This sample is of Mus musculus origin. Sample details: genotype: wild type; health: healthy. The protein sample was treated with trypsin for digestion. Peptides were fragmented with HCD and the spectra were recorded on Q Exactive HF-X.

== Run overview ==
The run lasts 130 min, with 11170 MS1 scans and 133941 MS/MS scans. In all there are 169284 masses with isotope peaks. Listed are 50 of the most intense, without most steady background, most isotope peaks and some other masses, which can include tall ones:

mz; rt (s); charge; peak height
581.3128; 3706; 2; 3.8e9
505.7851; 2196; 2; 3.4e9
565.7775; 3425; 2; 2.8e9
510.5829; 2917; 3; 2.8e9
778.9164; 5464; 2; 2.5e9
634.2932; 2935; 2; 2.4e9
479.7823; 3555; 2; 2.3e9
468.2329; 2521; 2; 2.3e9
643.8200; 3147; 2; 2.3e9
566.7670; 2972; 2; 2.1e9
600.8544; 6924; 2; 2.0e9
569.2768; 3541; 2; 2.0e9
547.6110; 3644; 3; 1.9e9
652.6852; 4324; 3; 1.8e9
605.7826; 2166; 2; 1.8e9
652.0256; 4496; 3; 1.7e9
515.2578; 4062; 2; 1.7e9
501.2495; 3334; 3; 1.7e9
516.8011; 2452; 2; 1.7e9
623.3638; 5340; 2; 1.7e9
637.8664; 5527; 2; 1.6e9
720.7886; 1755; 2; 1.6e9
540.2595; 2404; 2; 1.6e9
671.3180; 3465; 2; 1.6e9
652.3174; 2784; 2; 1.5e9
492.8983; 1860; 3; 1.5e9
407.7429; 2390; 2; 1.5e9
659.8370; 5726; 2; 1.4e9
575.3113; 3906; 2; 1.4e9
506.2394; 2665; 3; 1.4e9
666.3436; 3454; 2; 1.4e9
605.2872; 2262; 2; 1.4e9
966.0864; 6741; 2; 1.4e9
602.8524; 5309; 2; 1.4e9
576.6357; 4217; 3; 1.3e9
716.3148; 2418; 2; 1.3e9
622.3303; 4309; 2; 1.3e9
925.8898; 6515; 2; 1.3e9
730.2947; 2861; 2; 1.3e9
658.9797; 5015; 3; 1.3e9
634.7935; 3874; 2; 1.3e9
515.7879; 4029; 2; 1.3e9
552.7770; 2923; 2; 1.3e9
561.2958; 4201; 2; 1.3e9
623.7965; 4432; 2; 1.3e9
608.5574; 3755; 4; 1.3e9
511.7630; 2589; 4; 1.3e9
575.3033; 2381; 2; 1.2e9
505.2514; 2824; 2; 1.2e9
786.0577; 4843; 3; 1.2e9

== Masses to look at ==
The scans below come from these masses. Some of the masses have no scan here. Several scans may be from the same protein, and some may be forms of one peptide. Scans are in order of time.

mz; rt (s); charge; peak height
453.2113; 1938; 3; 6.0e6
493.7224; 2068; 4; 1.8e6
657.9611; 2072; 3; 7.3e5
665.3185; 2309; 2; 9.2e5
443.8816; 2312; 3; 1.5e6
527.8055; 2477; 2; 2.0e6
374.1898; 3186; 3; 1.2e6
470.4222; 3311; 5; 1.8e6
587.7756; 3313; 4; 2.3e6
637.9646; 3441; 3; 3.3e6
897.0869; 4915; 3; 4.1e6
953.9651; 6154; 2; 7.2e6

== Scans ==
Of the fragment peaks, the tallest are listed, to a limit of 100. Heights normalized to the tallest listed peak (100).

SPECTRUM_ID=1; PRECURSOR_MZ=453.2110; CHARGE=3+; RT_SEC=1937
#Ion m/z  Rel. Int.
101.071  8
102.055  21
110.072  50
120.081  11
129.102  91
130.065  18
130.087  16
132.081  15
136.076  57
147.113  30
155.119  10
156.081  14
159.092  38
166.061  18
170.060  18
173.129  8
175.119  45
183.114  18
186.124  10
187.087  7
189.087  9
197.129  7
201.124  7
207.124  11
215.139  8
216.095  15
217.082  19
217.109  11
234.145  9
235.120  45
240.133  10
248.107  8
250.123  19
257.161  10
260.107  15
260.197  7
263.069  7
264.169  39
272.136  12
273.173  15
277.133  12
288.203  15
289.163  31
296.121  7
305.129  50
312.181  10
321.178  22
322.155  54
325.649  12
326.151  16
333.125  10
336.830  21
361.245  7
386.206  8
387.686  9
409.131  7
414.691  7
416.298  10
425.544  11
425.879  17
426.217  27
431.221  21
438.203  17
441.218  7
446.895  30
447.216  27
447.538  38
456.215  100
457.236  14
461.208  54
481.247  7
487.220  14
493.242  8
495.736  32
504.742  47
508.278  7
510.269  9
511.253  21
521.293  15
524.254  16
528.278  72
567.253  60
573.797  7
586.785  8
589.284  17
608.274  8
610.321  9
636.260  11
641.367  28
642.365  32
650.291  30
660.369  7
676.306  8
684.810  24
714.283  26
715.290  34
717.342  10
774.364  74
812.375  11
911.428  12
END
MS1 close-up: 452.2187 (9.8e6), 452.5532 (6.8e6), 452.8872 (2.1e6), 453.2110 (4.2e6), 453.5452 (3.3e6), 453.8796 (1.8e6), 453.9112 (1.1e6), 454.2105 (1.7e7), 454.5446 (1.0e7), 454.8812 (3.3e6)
Ions assigned: {"y1 +R": 175.119, "y2 +N": 289.163, "y3 +H": 426.217, "y4 +Y": 589.284, "y5 +Q": 717.342, "y6 +G": 774.364, "y6++": 387.686, "y7 +H": 911.428, "y7++": 456.215, "y8++ +P": 504.742, "y8+++": 336.830, "y2-NH3": 272.136, "a2": 322.155, "p-NH3+++": 447.538, "Imm-Q": 101.071, "Imm-H": 110.072, "Imm-Y": 136.076, "Imm-W": 159.092}
Proposed peptides:
1. WYPHGQYHNR [very high]
From: Large ribosomal subunit protein mL42 (Mrpl42, Q9CPV3)
Likely also present: KQEAAIM(ox)DYNR, charge 3, m/z 452.22; its peaks: b2 257.161, b3 386.206, b5 528.278, y4 567.253, y5 714.283

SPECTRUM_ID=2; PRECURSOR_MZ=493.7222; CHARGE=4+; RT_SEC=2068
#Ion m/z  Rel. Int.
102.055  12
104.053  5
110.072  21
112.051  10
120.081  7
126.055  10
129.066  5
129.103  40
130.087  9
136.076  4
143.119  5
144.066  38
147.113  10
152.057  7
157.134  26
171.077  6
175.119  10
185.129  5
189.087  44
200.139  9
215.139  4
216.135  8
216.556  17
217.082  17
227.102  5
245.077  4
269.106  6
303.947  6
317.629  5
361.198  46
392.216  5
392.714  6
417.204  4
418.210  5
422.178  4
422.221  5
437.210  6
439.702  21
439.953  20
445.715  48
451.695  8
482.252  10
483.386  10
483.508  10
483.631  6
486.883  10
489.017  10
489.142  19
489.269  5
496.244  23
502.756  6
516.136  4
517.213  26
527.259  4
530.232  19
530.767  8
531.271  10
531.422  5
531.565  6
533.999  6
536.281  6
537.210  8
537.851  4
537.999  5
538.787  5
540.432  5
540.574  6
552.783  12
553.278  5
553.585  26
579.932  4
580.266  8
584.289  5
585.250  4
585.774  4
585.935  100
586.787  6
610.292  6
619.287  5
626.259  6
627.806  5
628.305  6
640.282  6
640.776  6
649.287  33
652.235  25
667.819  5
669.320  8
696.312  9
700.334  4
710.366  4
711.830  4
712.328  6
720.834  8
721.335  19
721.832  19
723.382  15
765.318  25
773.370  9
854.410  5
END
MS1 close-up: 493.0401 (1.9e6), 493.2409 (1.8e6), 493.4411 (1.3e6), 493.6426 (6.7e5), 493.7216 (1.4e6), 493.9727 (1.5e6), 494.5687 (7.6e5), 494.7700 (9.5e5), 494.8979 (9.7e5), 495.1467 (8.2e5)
Ions assigned: {"y1 +R": 175.119, "y3 +C(cam)S": 422.178, "y4 +D": 537.210, "y4++": 269.106, "y5 +D": 652.235, "y6 +L": 765.318, "y7++ +H": 451.695, "y8++ +M": 517.213, "y13+++": 553.585, "y14+++ +P": 585.935, "y14++++": 439.702, "b2 +DT": 217.082, "a2": 189.087, "int(PPRKED)": 723.382, "Imm-E": 102.055, "Imm-M": 104.053, "Imm-H": 110.072, "y14++++ M+1": 439.953}
Proposed peptides:
1. DTPPRKEDMHLDDC(cam)SR [very high]
From: Sarcoplasmic/endoplasmic reticulum calcium ATPase 3 (Atp2a3, Q64518)

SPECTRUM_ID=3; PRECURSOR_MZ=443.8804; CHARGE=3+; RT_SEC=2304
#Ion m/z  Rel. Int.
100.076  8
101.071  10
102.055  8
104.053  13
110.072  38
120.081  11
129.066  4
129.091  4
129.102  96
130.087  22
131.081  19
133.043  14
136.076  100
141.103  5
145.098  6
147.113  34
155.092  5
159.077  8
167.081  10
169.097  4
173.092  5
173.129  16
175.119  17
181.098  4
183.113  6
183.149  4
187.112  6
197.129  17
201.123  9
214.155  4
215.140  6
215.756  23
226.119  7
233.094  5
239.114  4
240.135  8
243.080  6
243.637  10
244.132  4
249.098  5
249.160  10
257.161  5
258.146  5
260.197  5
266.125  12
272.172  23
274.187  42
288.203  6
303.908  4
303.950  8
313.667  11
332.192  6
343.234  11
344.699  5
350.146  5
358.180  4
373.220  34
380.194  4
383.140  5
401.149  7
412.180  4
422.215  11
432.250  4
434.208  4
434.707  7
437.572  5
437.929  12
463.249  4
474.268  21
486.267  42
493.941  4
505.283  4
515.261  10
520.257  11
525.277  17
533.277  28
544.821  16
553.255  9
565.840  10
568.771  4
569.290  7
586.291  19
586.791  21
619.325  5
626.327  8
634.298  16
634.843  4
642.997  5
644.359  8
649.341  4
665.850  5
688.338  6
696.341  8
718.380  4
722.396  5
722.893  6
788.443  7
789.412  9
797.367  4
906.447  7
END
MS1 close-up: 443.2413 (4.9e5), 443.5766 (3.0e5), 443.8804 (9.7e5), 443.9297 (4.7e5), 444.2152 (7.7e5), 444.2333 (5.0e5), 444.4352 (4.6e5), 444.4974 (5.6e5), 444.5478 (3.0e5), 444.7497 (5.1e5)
Ions assigned: {"y1 +R": 175.119, "y3 +PT": 373.220, "y3++": 187.112, "y4 +T": 474.268, "y5 +C(cam)": 634.298, "y6 +Y": 797.367, "b4": 434.208, "b5 +V": 533.277, "b6 +Y": 696.341, "b5-H2O": 515.261, "a5": 505.283, "Imm-M": 104.053, "Imm-C(cam)": 133.043, "Imm-Y": 136.076}
Proposed peptides:
1. KSMSVYC(cam)TPTR [very high]
From: Sarcoplasmic/endoplasmic reticulum calcium ATPase 3 (Atp2a3, Q64518)

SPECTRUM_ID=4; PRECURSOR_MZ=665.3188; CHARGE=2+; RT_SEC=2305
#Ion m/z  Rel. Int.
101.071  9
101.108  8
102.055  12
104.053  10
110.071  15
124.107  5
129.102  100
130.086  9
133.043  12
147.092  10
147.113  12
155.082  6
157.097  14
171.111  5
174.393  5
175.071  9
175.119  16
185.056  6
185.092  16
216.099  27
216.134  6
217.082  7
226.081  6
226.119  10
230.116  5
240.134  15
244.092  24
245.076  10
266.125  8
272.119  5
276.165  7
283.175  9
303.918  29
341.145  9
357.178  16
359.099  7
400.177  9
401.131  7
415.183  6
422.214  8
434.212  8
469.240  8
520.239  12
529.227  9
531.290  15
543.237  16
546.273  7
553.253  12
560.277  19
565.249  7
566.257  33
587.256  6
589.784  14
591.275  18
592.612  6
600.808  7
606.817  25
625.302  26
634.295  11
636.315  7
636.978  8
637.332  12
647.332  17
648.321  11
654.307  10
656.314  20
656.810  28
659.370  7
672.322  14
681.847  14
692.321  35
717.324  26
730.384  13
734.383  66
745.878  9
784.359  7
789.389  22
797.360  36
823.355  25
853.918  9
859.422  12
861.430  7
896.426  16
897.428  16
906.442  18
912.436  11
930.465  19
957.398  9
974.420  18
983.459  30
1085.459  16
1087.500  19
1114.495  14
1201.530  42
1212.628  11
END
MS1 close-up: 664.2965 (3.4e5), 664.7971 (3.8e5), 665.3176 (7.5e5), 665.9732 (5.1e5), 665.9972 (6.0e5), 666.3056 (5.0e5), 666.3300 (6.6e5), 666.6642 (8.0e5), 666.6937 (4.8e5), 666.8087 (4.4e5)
Same neutral mass as scan 3, in a different charge state and at about the same time. Shared peaks include that scan's b4, y1, y5 and y6.
Ions assigned: {"y1 +R": 175.119, "y2 +T": 276.165, "y5 +C(cam)TP": 634.295, "y6 +Y": 797.360, "y7 +V": 896.426, "y8 +S": 983.459, "y9 +M": 1114.495, "y10 +S": 1201.530, "b2 +KS": 216.134, "b4 +MS": 434.212, "a1": 101.108, "p-H2O++": 656.314, "p-NH3++": 656.810, "Imm-M": 104.053, "Imm-C(cam)": 133.043, "y7 M+1": 897.428}
Proposed peptides:
1. KSMSVYC(cam)TPTR [very high]
From: Sarcoplasmic/endoplasmic reticulum calcium ATPase 3 (Atp2a3, Q64518)
Likely also present: SPSQEPSAPGKAEAVGEQAR, charge 3, m/z 666.00; its peaks: b2 185.092, b5 529.227, y5 560.277, y7 730.384, y8 859.422, y9 930.465, y12 1212.628

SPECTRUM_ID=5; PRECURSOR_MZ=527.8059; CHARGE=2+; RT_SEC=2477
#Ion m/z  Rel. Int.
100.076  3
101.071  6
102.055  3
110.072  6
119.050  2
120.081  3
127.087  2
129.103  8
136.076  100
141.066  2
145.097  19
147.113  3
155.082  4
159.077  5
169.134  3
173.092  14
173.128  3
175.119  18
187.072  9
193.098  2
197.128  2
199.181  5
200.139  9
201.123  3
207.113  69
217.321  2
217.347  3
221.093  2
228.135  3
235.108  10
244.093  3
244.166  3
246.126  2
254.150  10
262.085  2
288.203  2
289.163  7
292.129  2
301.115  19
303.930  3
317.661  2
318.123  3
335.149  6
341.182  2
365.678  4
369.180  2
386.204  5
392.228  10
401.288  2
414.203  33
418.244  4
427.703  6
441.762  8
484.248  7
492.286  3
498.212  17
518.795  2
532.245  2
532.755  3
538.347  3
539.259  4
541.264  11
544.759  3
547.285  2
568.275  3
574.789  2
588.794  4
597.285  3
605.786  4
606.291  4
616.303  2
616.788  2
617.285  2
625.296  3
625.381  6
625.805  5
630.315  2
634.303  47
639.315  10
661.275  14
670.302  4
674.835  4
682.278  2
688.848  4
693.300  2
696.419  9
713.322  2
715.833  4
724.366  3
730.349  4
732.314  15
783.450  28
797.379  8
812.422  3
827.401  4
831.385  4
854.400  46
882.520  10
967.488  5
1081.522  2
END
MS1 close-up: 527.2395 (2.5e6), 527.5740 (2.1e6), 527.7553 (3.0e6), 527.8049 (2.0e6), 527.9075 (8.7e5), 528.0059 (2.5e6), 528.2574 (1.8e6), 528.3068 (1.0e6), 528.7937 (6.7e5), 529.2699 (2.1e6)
Ions assigned: {"y1 +R": 175.119, "y2 +I": 288.203, "y3 +I": 401.288, "y4 +H": 538.347, "y5 +S": 625.381, "y6 +A": 696.419, "y7 +S": 783.450, "y7++": 392.228, "y8 +V": 882.520, "y8++": 441.762, "y9++ +T": 492.286, "b2 +AT": 173.092, "b2-H2O": 155.082, "b3-H2O": 254.150, "b4-H2O": 341.182, "a2": 145.097, "a3": 244.166, "p-H2O++": 518.795, "Imm-H": 110.072}
Proposed peptides:
1. ATVSASHIIR [very high]
From: ATP-dependent translocase ABCB1 (Abcb1a, P21447)
Likely also present: TAQEHDKRDPVVAYYC(cam)R, charge 4, m/z 527.76; its peaks: y2 335.149, y3 498.212, y4 661.275, b6 682.278, y5 732.314, y6 831.385

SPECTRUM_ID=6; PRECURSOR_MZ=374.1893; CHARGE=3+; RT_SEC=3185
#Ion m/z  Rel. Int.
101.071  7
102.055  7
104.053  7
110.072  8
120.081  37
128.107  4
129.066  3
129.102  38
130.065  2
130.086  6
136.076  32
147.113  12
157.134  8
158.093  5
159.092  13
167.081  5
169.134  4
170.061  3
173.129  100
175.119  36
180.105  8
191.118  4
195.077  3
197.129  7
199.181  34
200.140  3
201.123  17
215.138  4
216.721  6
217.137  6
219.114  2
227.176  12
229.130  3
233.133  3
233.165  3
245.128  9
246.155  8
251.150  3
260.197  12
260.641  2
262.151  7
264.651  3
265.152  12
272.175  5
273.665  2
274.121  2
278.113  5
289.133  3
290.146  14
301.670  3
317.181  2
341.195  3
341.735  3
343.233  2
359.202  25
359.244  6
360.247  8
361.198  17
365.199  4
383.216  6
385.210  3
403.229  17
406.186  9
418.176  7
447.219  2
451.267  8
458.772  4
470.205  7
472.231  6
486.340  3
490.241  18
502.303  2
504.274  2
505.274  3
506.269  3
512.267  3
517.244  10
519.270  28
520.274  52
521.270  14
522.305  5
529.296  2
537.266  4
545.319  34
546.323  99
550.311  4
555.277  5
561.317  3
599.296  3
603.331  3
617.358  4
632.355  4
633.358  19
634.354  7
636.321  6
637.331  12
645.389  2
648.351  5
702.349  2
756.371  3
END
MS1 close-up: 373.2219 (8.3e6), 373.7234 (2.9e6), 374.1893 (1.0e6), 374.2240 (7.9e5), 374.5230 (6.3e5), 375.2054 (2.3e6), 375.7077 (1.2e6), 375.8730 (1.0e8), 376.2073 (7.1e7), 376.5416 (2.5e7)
Ions assigned: {"y1 +R": 175.119, "y2 +S": 262.151, "y3 +P": 359.202, "y3++": 180.105, "y6 +FSY": 756.371, "y7++ +H": 447.219, "b3 +NIH": 365.199, "b4 +F": 512.267, "b5 +S": 599.296, "y1-NH3": 158.093, "y2-NH3": 245.128, "y3-H2O": 341.195, "a2": 200.140, "Imm-H": 110.072, "Imm-F": 120.081, "Imm-Y": 136.076}
Proposed peptides:
1. NIHFSYPSR [very high]
From: ATP-dependent translocase ABCB1 (Abcb1a, P21447)

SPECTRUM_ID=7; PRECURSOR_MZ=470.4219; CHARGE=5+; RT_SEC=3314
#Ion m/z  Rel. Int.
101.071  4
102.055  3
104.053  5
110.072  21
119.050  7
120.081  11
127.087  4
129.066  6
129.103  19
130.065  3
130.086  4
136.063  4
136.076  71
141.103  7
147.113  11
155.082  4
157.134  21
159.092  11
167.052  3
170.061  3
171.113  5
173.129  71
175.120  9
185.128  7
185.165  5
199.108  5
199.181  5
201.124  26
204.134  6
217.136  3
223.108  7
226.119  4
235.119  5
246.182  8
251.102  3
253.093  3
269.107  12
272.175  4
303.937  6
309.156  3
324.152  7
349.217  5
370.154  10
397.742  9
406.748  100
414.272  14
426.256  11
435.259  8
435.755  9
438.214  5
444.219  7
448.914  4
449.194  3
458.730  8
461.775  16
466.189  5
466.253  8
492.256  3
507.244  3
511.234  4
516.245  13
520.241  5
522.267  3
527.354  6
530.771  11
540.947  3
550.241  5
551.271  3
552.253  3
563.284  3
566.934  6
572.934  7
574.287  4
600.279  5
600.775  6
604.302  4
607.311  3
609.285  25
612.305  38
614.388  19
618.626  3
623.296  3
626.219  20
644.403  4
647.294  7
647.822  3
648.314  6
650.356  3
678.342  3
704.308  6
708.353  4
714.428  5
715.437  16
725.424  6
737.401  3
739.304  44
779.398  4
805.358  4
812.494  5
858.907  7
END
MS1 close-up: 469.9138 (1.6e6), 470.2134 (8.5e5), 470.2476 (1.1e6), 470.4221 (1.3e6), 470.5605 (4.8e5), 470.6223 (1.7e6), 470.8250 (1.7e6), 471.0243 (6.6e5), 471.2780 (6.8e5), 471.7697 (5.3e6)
Ions assigned: {"y1 +R": 175.120, "y3 +NC(cam)": 449.194, "y4 +T": 550.241, "y5 +P": 647.294, "y5++": 324.152, "y6 +G": 704.308, "y7 +T": 805.358, "y9++ +PH": 520.241, "y15++": 858.907, "y15+++": 572.934, "y16+++ +H": 618.626, "b2 +YS": 251.102, "b16+++": 600.279, "y9-H2O++": 511.234, "a2": 223.108, "Imm-M": 104.053, "Imm-H": 110.072, "Imm-Y": 136.076, "Imm-W": 159.092}
Proposed peptides:
1. YSIMHPGTHVWPHTGPTNC(cam)R [very high]
From: Aspartyl/asparaginyl beta-hydroxylase (Asph, Q8BSY0)
Likely also present: AGPTSLPLGK, charge 2, m/z 470.78; its peaks: b2 129.066, y1 147.113, y2 204.134, b3 226.119, y4 414.272, y5 527.354, y6 614.388, y7 715.437

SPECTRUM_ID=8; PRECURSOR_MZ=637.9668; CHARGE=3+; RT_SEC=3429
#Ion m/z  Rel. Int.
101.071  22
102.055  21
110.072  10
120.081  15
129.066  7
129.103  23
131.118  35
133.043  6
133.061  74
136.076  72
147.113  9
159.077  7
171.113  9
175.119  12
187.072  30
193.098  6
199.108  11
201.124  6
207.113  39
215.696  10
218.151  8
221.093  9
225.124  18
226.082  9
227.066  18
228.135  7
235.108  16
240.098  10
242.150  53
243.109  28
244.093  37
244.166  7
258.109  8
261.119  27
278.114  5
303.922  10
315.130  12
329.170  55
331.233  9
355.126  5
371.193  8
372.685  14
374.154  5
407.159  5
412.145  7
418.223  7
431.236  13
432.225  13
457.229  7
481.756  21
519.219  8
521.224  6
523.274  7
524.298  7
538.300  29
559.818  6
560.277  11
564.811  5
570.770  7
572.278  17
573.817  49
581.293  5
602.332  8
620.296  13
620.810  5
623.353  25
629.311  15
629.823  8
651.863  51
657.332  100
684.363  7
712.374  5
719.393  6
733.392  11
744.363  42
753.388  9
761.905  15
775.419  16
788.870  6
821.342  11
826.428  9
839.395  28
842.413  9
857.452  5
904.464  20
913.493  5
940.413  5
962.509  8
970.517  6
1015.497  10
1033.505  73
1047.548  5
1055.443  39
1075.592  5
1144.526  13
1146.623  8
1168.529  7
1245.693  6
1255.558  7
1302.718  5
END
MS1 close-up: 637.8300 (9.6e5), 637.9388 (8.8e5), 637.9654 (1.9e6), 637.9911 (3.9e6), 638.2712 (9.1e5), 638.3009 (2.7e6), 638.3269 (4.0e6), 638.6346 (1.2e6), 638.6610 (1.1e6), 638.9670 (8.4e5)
Ions assigned: {"y1 +R": 175.119, "y3 +QQ": 431.236, "y4 +E": 560.277, "y5 +P": 657.332, "y5++": 329.170, "y6 +S": 744.363, "y6++": 372.685, "y7 +L": 857.452, "y13++": 788.870, "y14++ +T": 839.395, "b2 +AY": 235.108, "b8": 940.413, "b9 +D": 1055.443, "b10 +L": 1168.529, "b11 +S": 1255.558, "b9-H2O++": 519.219, "a2": 207.113, "Imm-Q": 101.071, "Imm-E": 102.055, "Imm-F": 120.081, "Imm-Y": 136.076}
Proposed peptides:
1. AYTGREFDDLSPEQQR [very high]
From: Sarcoplasmic/endoplasmic reticulum calcium ATPase 3 (Atp2a3, Q64518)
Likely also present: LQEESDLELAK, charge 2, m/z 637.83; its peaks: y1 147.113, y2 218.151, b2 242.150, y3 331.233, b3 371.193, y7 775.419, y8 904.464, y9 1033.505

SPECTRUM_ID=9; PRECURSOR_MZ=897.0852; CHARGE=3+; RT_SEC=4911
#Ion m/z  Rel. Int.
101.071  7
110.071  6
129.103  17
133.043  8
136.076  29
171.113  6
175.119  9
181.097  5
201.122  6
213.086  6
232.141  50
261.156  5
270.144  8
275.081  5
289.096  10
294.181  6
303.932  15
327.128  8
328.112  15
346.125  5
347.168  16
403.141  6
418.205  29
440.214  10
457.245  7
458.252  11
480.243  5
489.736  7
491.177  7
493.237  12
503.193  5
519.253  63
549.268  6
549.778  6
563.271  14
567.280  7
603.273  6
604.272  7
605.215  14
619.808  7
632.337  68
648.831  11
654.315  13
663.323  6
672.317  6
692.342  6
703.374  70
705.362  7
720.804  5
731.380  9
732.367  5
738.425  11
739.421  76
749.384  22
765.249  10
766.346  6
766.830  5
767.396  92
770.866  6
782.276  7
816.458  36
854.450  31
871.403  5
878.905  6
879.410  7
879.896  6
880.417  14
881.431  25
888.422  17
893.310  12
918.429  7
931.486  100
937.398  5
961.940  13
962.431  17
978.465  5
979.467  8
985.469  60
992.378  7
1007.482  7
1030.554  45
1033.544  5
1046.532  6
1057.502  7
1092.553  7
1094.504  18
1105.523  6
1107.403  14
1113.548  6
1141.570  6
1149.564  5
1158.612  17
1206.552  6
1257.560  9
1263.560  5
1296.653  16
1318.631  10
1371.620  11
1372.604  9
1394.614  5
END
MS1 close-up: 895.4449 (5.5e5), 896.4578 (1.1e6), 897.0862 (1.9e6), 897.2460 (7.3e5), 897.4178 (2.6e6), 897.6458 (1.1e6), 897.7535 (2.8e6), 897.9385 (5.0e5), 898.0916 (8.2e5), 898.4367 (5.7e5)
Ions assigned: {"y1 +R": 175.119, "y2 +G": 232.141, "y3 +D": 347.168, "y4 +A": 418.205, "y5 +T": 519.253, "y6 +L": 632.337, "y7 +A": 703.374, "y8 +L": 816.458, "y9 +D": 931.486, "y10 +V": 1030.554, "y11 +Q": 1158.612, "y12 +C(cam)": 1318.631, "y17++": 961.940, "b4": 480.243, "b5 +S": 567.280, "b6 +S": 654.315, "b7 +L": 767.396, "b9 +PD": 979.467, "b10 +D": 1094.504, "b11 +Y": 1257.560, "b12 +N": 1371.620, "b15++ +C(cam)QV": 879.896, "b16++ +D": 937.398, "y9-H2O++": 457.245, "b5-H2O": 549.268, "b7-H2O": 749.384, "int(SL)": 201.122, "int(PD)": 213.086, "int(NC(cam))": 275.081, "int(C(cam)Q)": 289.096, "int(PDD)": 328.112, "int(NC(cam)Q)": 403.141, "int(PDDY)": 491.177, "int(C(cam)QVD)": 503.193, "int(PDDYNC(cam))": 765.249, "Imm-Q": 101.071, "Imm-C(cam)": 133.043, "Imm-Y": 136.076}
Proposed peptides:
1. KSTYSSLPDDYNC(cam)QVDLALTADGR [very high]
From: Large ribosomal subunit protein mL42 (Mrpl42, Q9CPV3)

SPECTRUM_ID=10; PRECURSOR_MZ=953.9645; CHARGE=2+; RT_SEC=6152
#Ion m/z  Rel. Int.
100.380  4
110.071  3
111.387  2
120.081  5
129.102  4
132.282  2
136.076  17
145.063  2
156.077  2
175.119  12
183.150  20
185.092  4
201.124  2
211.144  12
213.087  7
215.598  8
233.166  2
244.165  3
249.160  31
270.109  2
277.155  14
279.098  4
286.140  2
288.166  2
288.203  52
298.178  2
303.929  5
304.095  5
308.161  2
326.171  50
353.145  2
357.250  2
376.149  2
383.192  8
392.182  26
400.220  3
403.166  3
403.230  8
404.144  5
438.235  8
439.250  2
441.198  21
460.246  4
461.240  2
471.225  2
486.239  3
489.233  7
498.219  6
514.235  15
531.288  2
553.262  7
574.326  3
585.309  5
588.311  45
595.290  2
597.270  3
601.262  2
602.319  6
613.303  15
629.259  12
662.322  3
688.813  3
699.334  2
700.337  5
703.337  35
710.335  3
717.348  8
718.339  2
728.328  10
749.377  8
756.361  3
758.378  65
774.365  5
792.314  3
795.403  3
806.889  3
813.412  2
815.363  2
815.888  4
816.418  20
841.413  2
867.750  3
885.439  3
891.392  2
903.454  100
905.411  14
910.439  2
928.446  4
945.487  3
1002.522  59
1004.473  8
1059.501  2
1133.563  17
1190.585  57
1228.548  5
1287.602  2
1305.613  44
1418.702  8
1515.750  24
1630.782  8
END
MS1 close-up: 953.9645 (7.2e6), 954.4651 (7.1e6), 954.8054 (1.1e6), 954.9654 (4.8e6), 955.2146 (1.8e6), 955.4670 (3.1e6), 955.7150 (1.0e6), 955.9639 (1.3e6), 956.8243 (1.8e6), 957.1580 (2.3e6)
Ions assigned: {"y1 +R": 175.119, "y2 +I": 288.203, "y3 +D": 403.230, "y4 +Q": 531.288, "y5 +G": 588.311, "y6 +D": 703.337, "y7 +I": 816.418, "y8 +S": 903.454, "y9 +V": 1002.522, "y10 +M": 1133.563, "y11 +G": 1190.585, "y12 +D": 1305.613, "y13 +L": 1418.702, "y14 +P": 1515.750, "y14++": 758.378, "y15 +D": 1630.782, "y15++": 815.888, "b2 +LY": 277.155, "b3 +D": 392.182, "b4 +P": 489.233, "b5 +L": 602.319, "b6 +D": 717.348, "b7 +G": 774.365, "b8 +M": 905.411, "b9 +V": 1004.473, "y8-H2O": 885.439, "y12-H2O": 1287.602, "y14-H2O++": 749.377, "y15-H2O++": 806.889, "b4-H2O": 471.225, "b6-H2O": 699.334, "b7-H2O": 756.361, "a2": 249.160, "a4": 461.240, "a5": 574.326, "int(PL-CO)": 183.150, "int(DP-CO)": 185.092, "int(SI)": 201.124, "int(PL)": 211.144, "int(DP)": 213.087, "int(YD)": 279.098, "int(LDG)": 286.140, "int(DGM)": 304.095, "int(DPL)": 326.171, "int(YDP)": 376.149, "int(PLDG)": 383.192, "int(DGMV)": 403.166, "int(DPLD)": 441.198, "int(PLDGM)": 514.235, "int(PLDGMV)": 613.303, "Imm-Y": 136.076}
Proposed peptides:
1. LYDPLDGMVSIDGQDIR [very high]
From: ATP-dependent translocase ABCB1 (Abcb1a, P21447)

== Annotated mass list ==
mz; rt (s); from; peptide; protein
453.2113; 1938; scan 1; WYPHGQYHNR; Mrpl42
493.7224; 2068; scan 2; DTPPRKEDMHLDDC(cam)SR; Atp2a3
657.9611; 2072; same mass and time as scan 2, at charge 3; DTPPRKEDMHLDDC(cam)SR; Atp2a3
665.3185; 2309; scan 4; KSMSVYC(cam)TPTR; Atp2a3
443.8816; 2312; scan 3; KSMSVYC(cam)TPTR; Atp2a3
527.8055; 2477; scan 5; ATVSASHIIR; Abcb1a
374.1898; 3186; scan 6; NIHFSYPSR; Abcb1a
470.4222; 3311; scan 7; YSIMHPGTHVWPHTGPTNC(cam)R; Asph
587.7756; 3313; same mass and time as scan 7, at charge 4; YSIMHPGTHVWPHTGPTNC(cam)R; Asph
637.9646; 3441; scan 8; AYTGREFDDLSPEQQR; Atp2a3
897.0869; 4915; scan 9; KSTYSSLPDDYNC(cam)QVDLALTADGR; Mrpl42
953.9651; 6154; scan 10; LYDPLDGMVSIDGQDIR; Abcb1a

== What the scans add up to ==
- Scans 1 and 9: 2 peptides of Large ribosomal subunit protein mL42 (Mrpl42, Q9CPV3). These scans cover residues 32-55 and 123-132 of its 142 residues.
- Scans 2, 3, 4 and 8: 3 peptides of Sarcoplasmic/endoplasmic reticulum calcium ATPase 3 (Atp2a3, Q64518). These scans cover residues 492-502, 568-583 and 652-667 of its 999 residues.
- Scans 5, 6 and 10: 3 peptides of ATP-dependent translocase ABCB1 (Abcb1a, P21447). These scans cover residues 392-400, 439-455 and 997-1006 of its 1276 residues.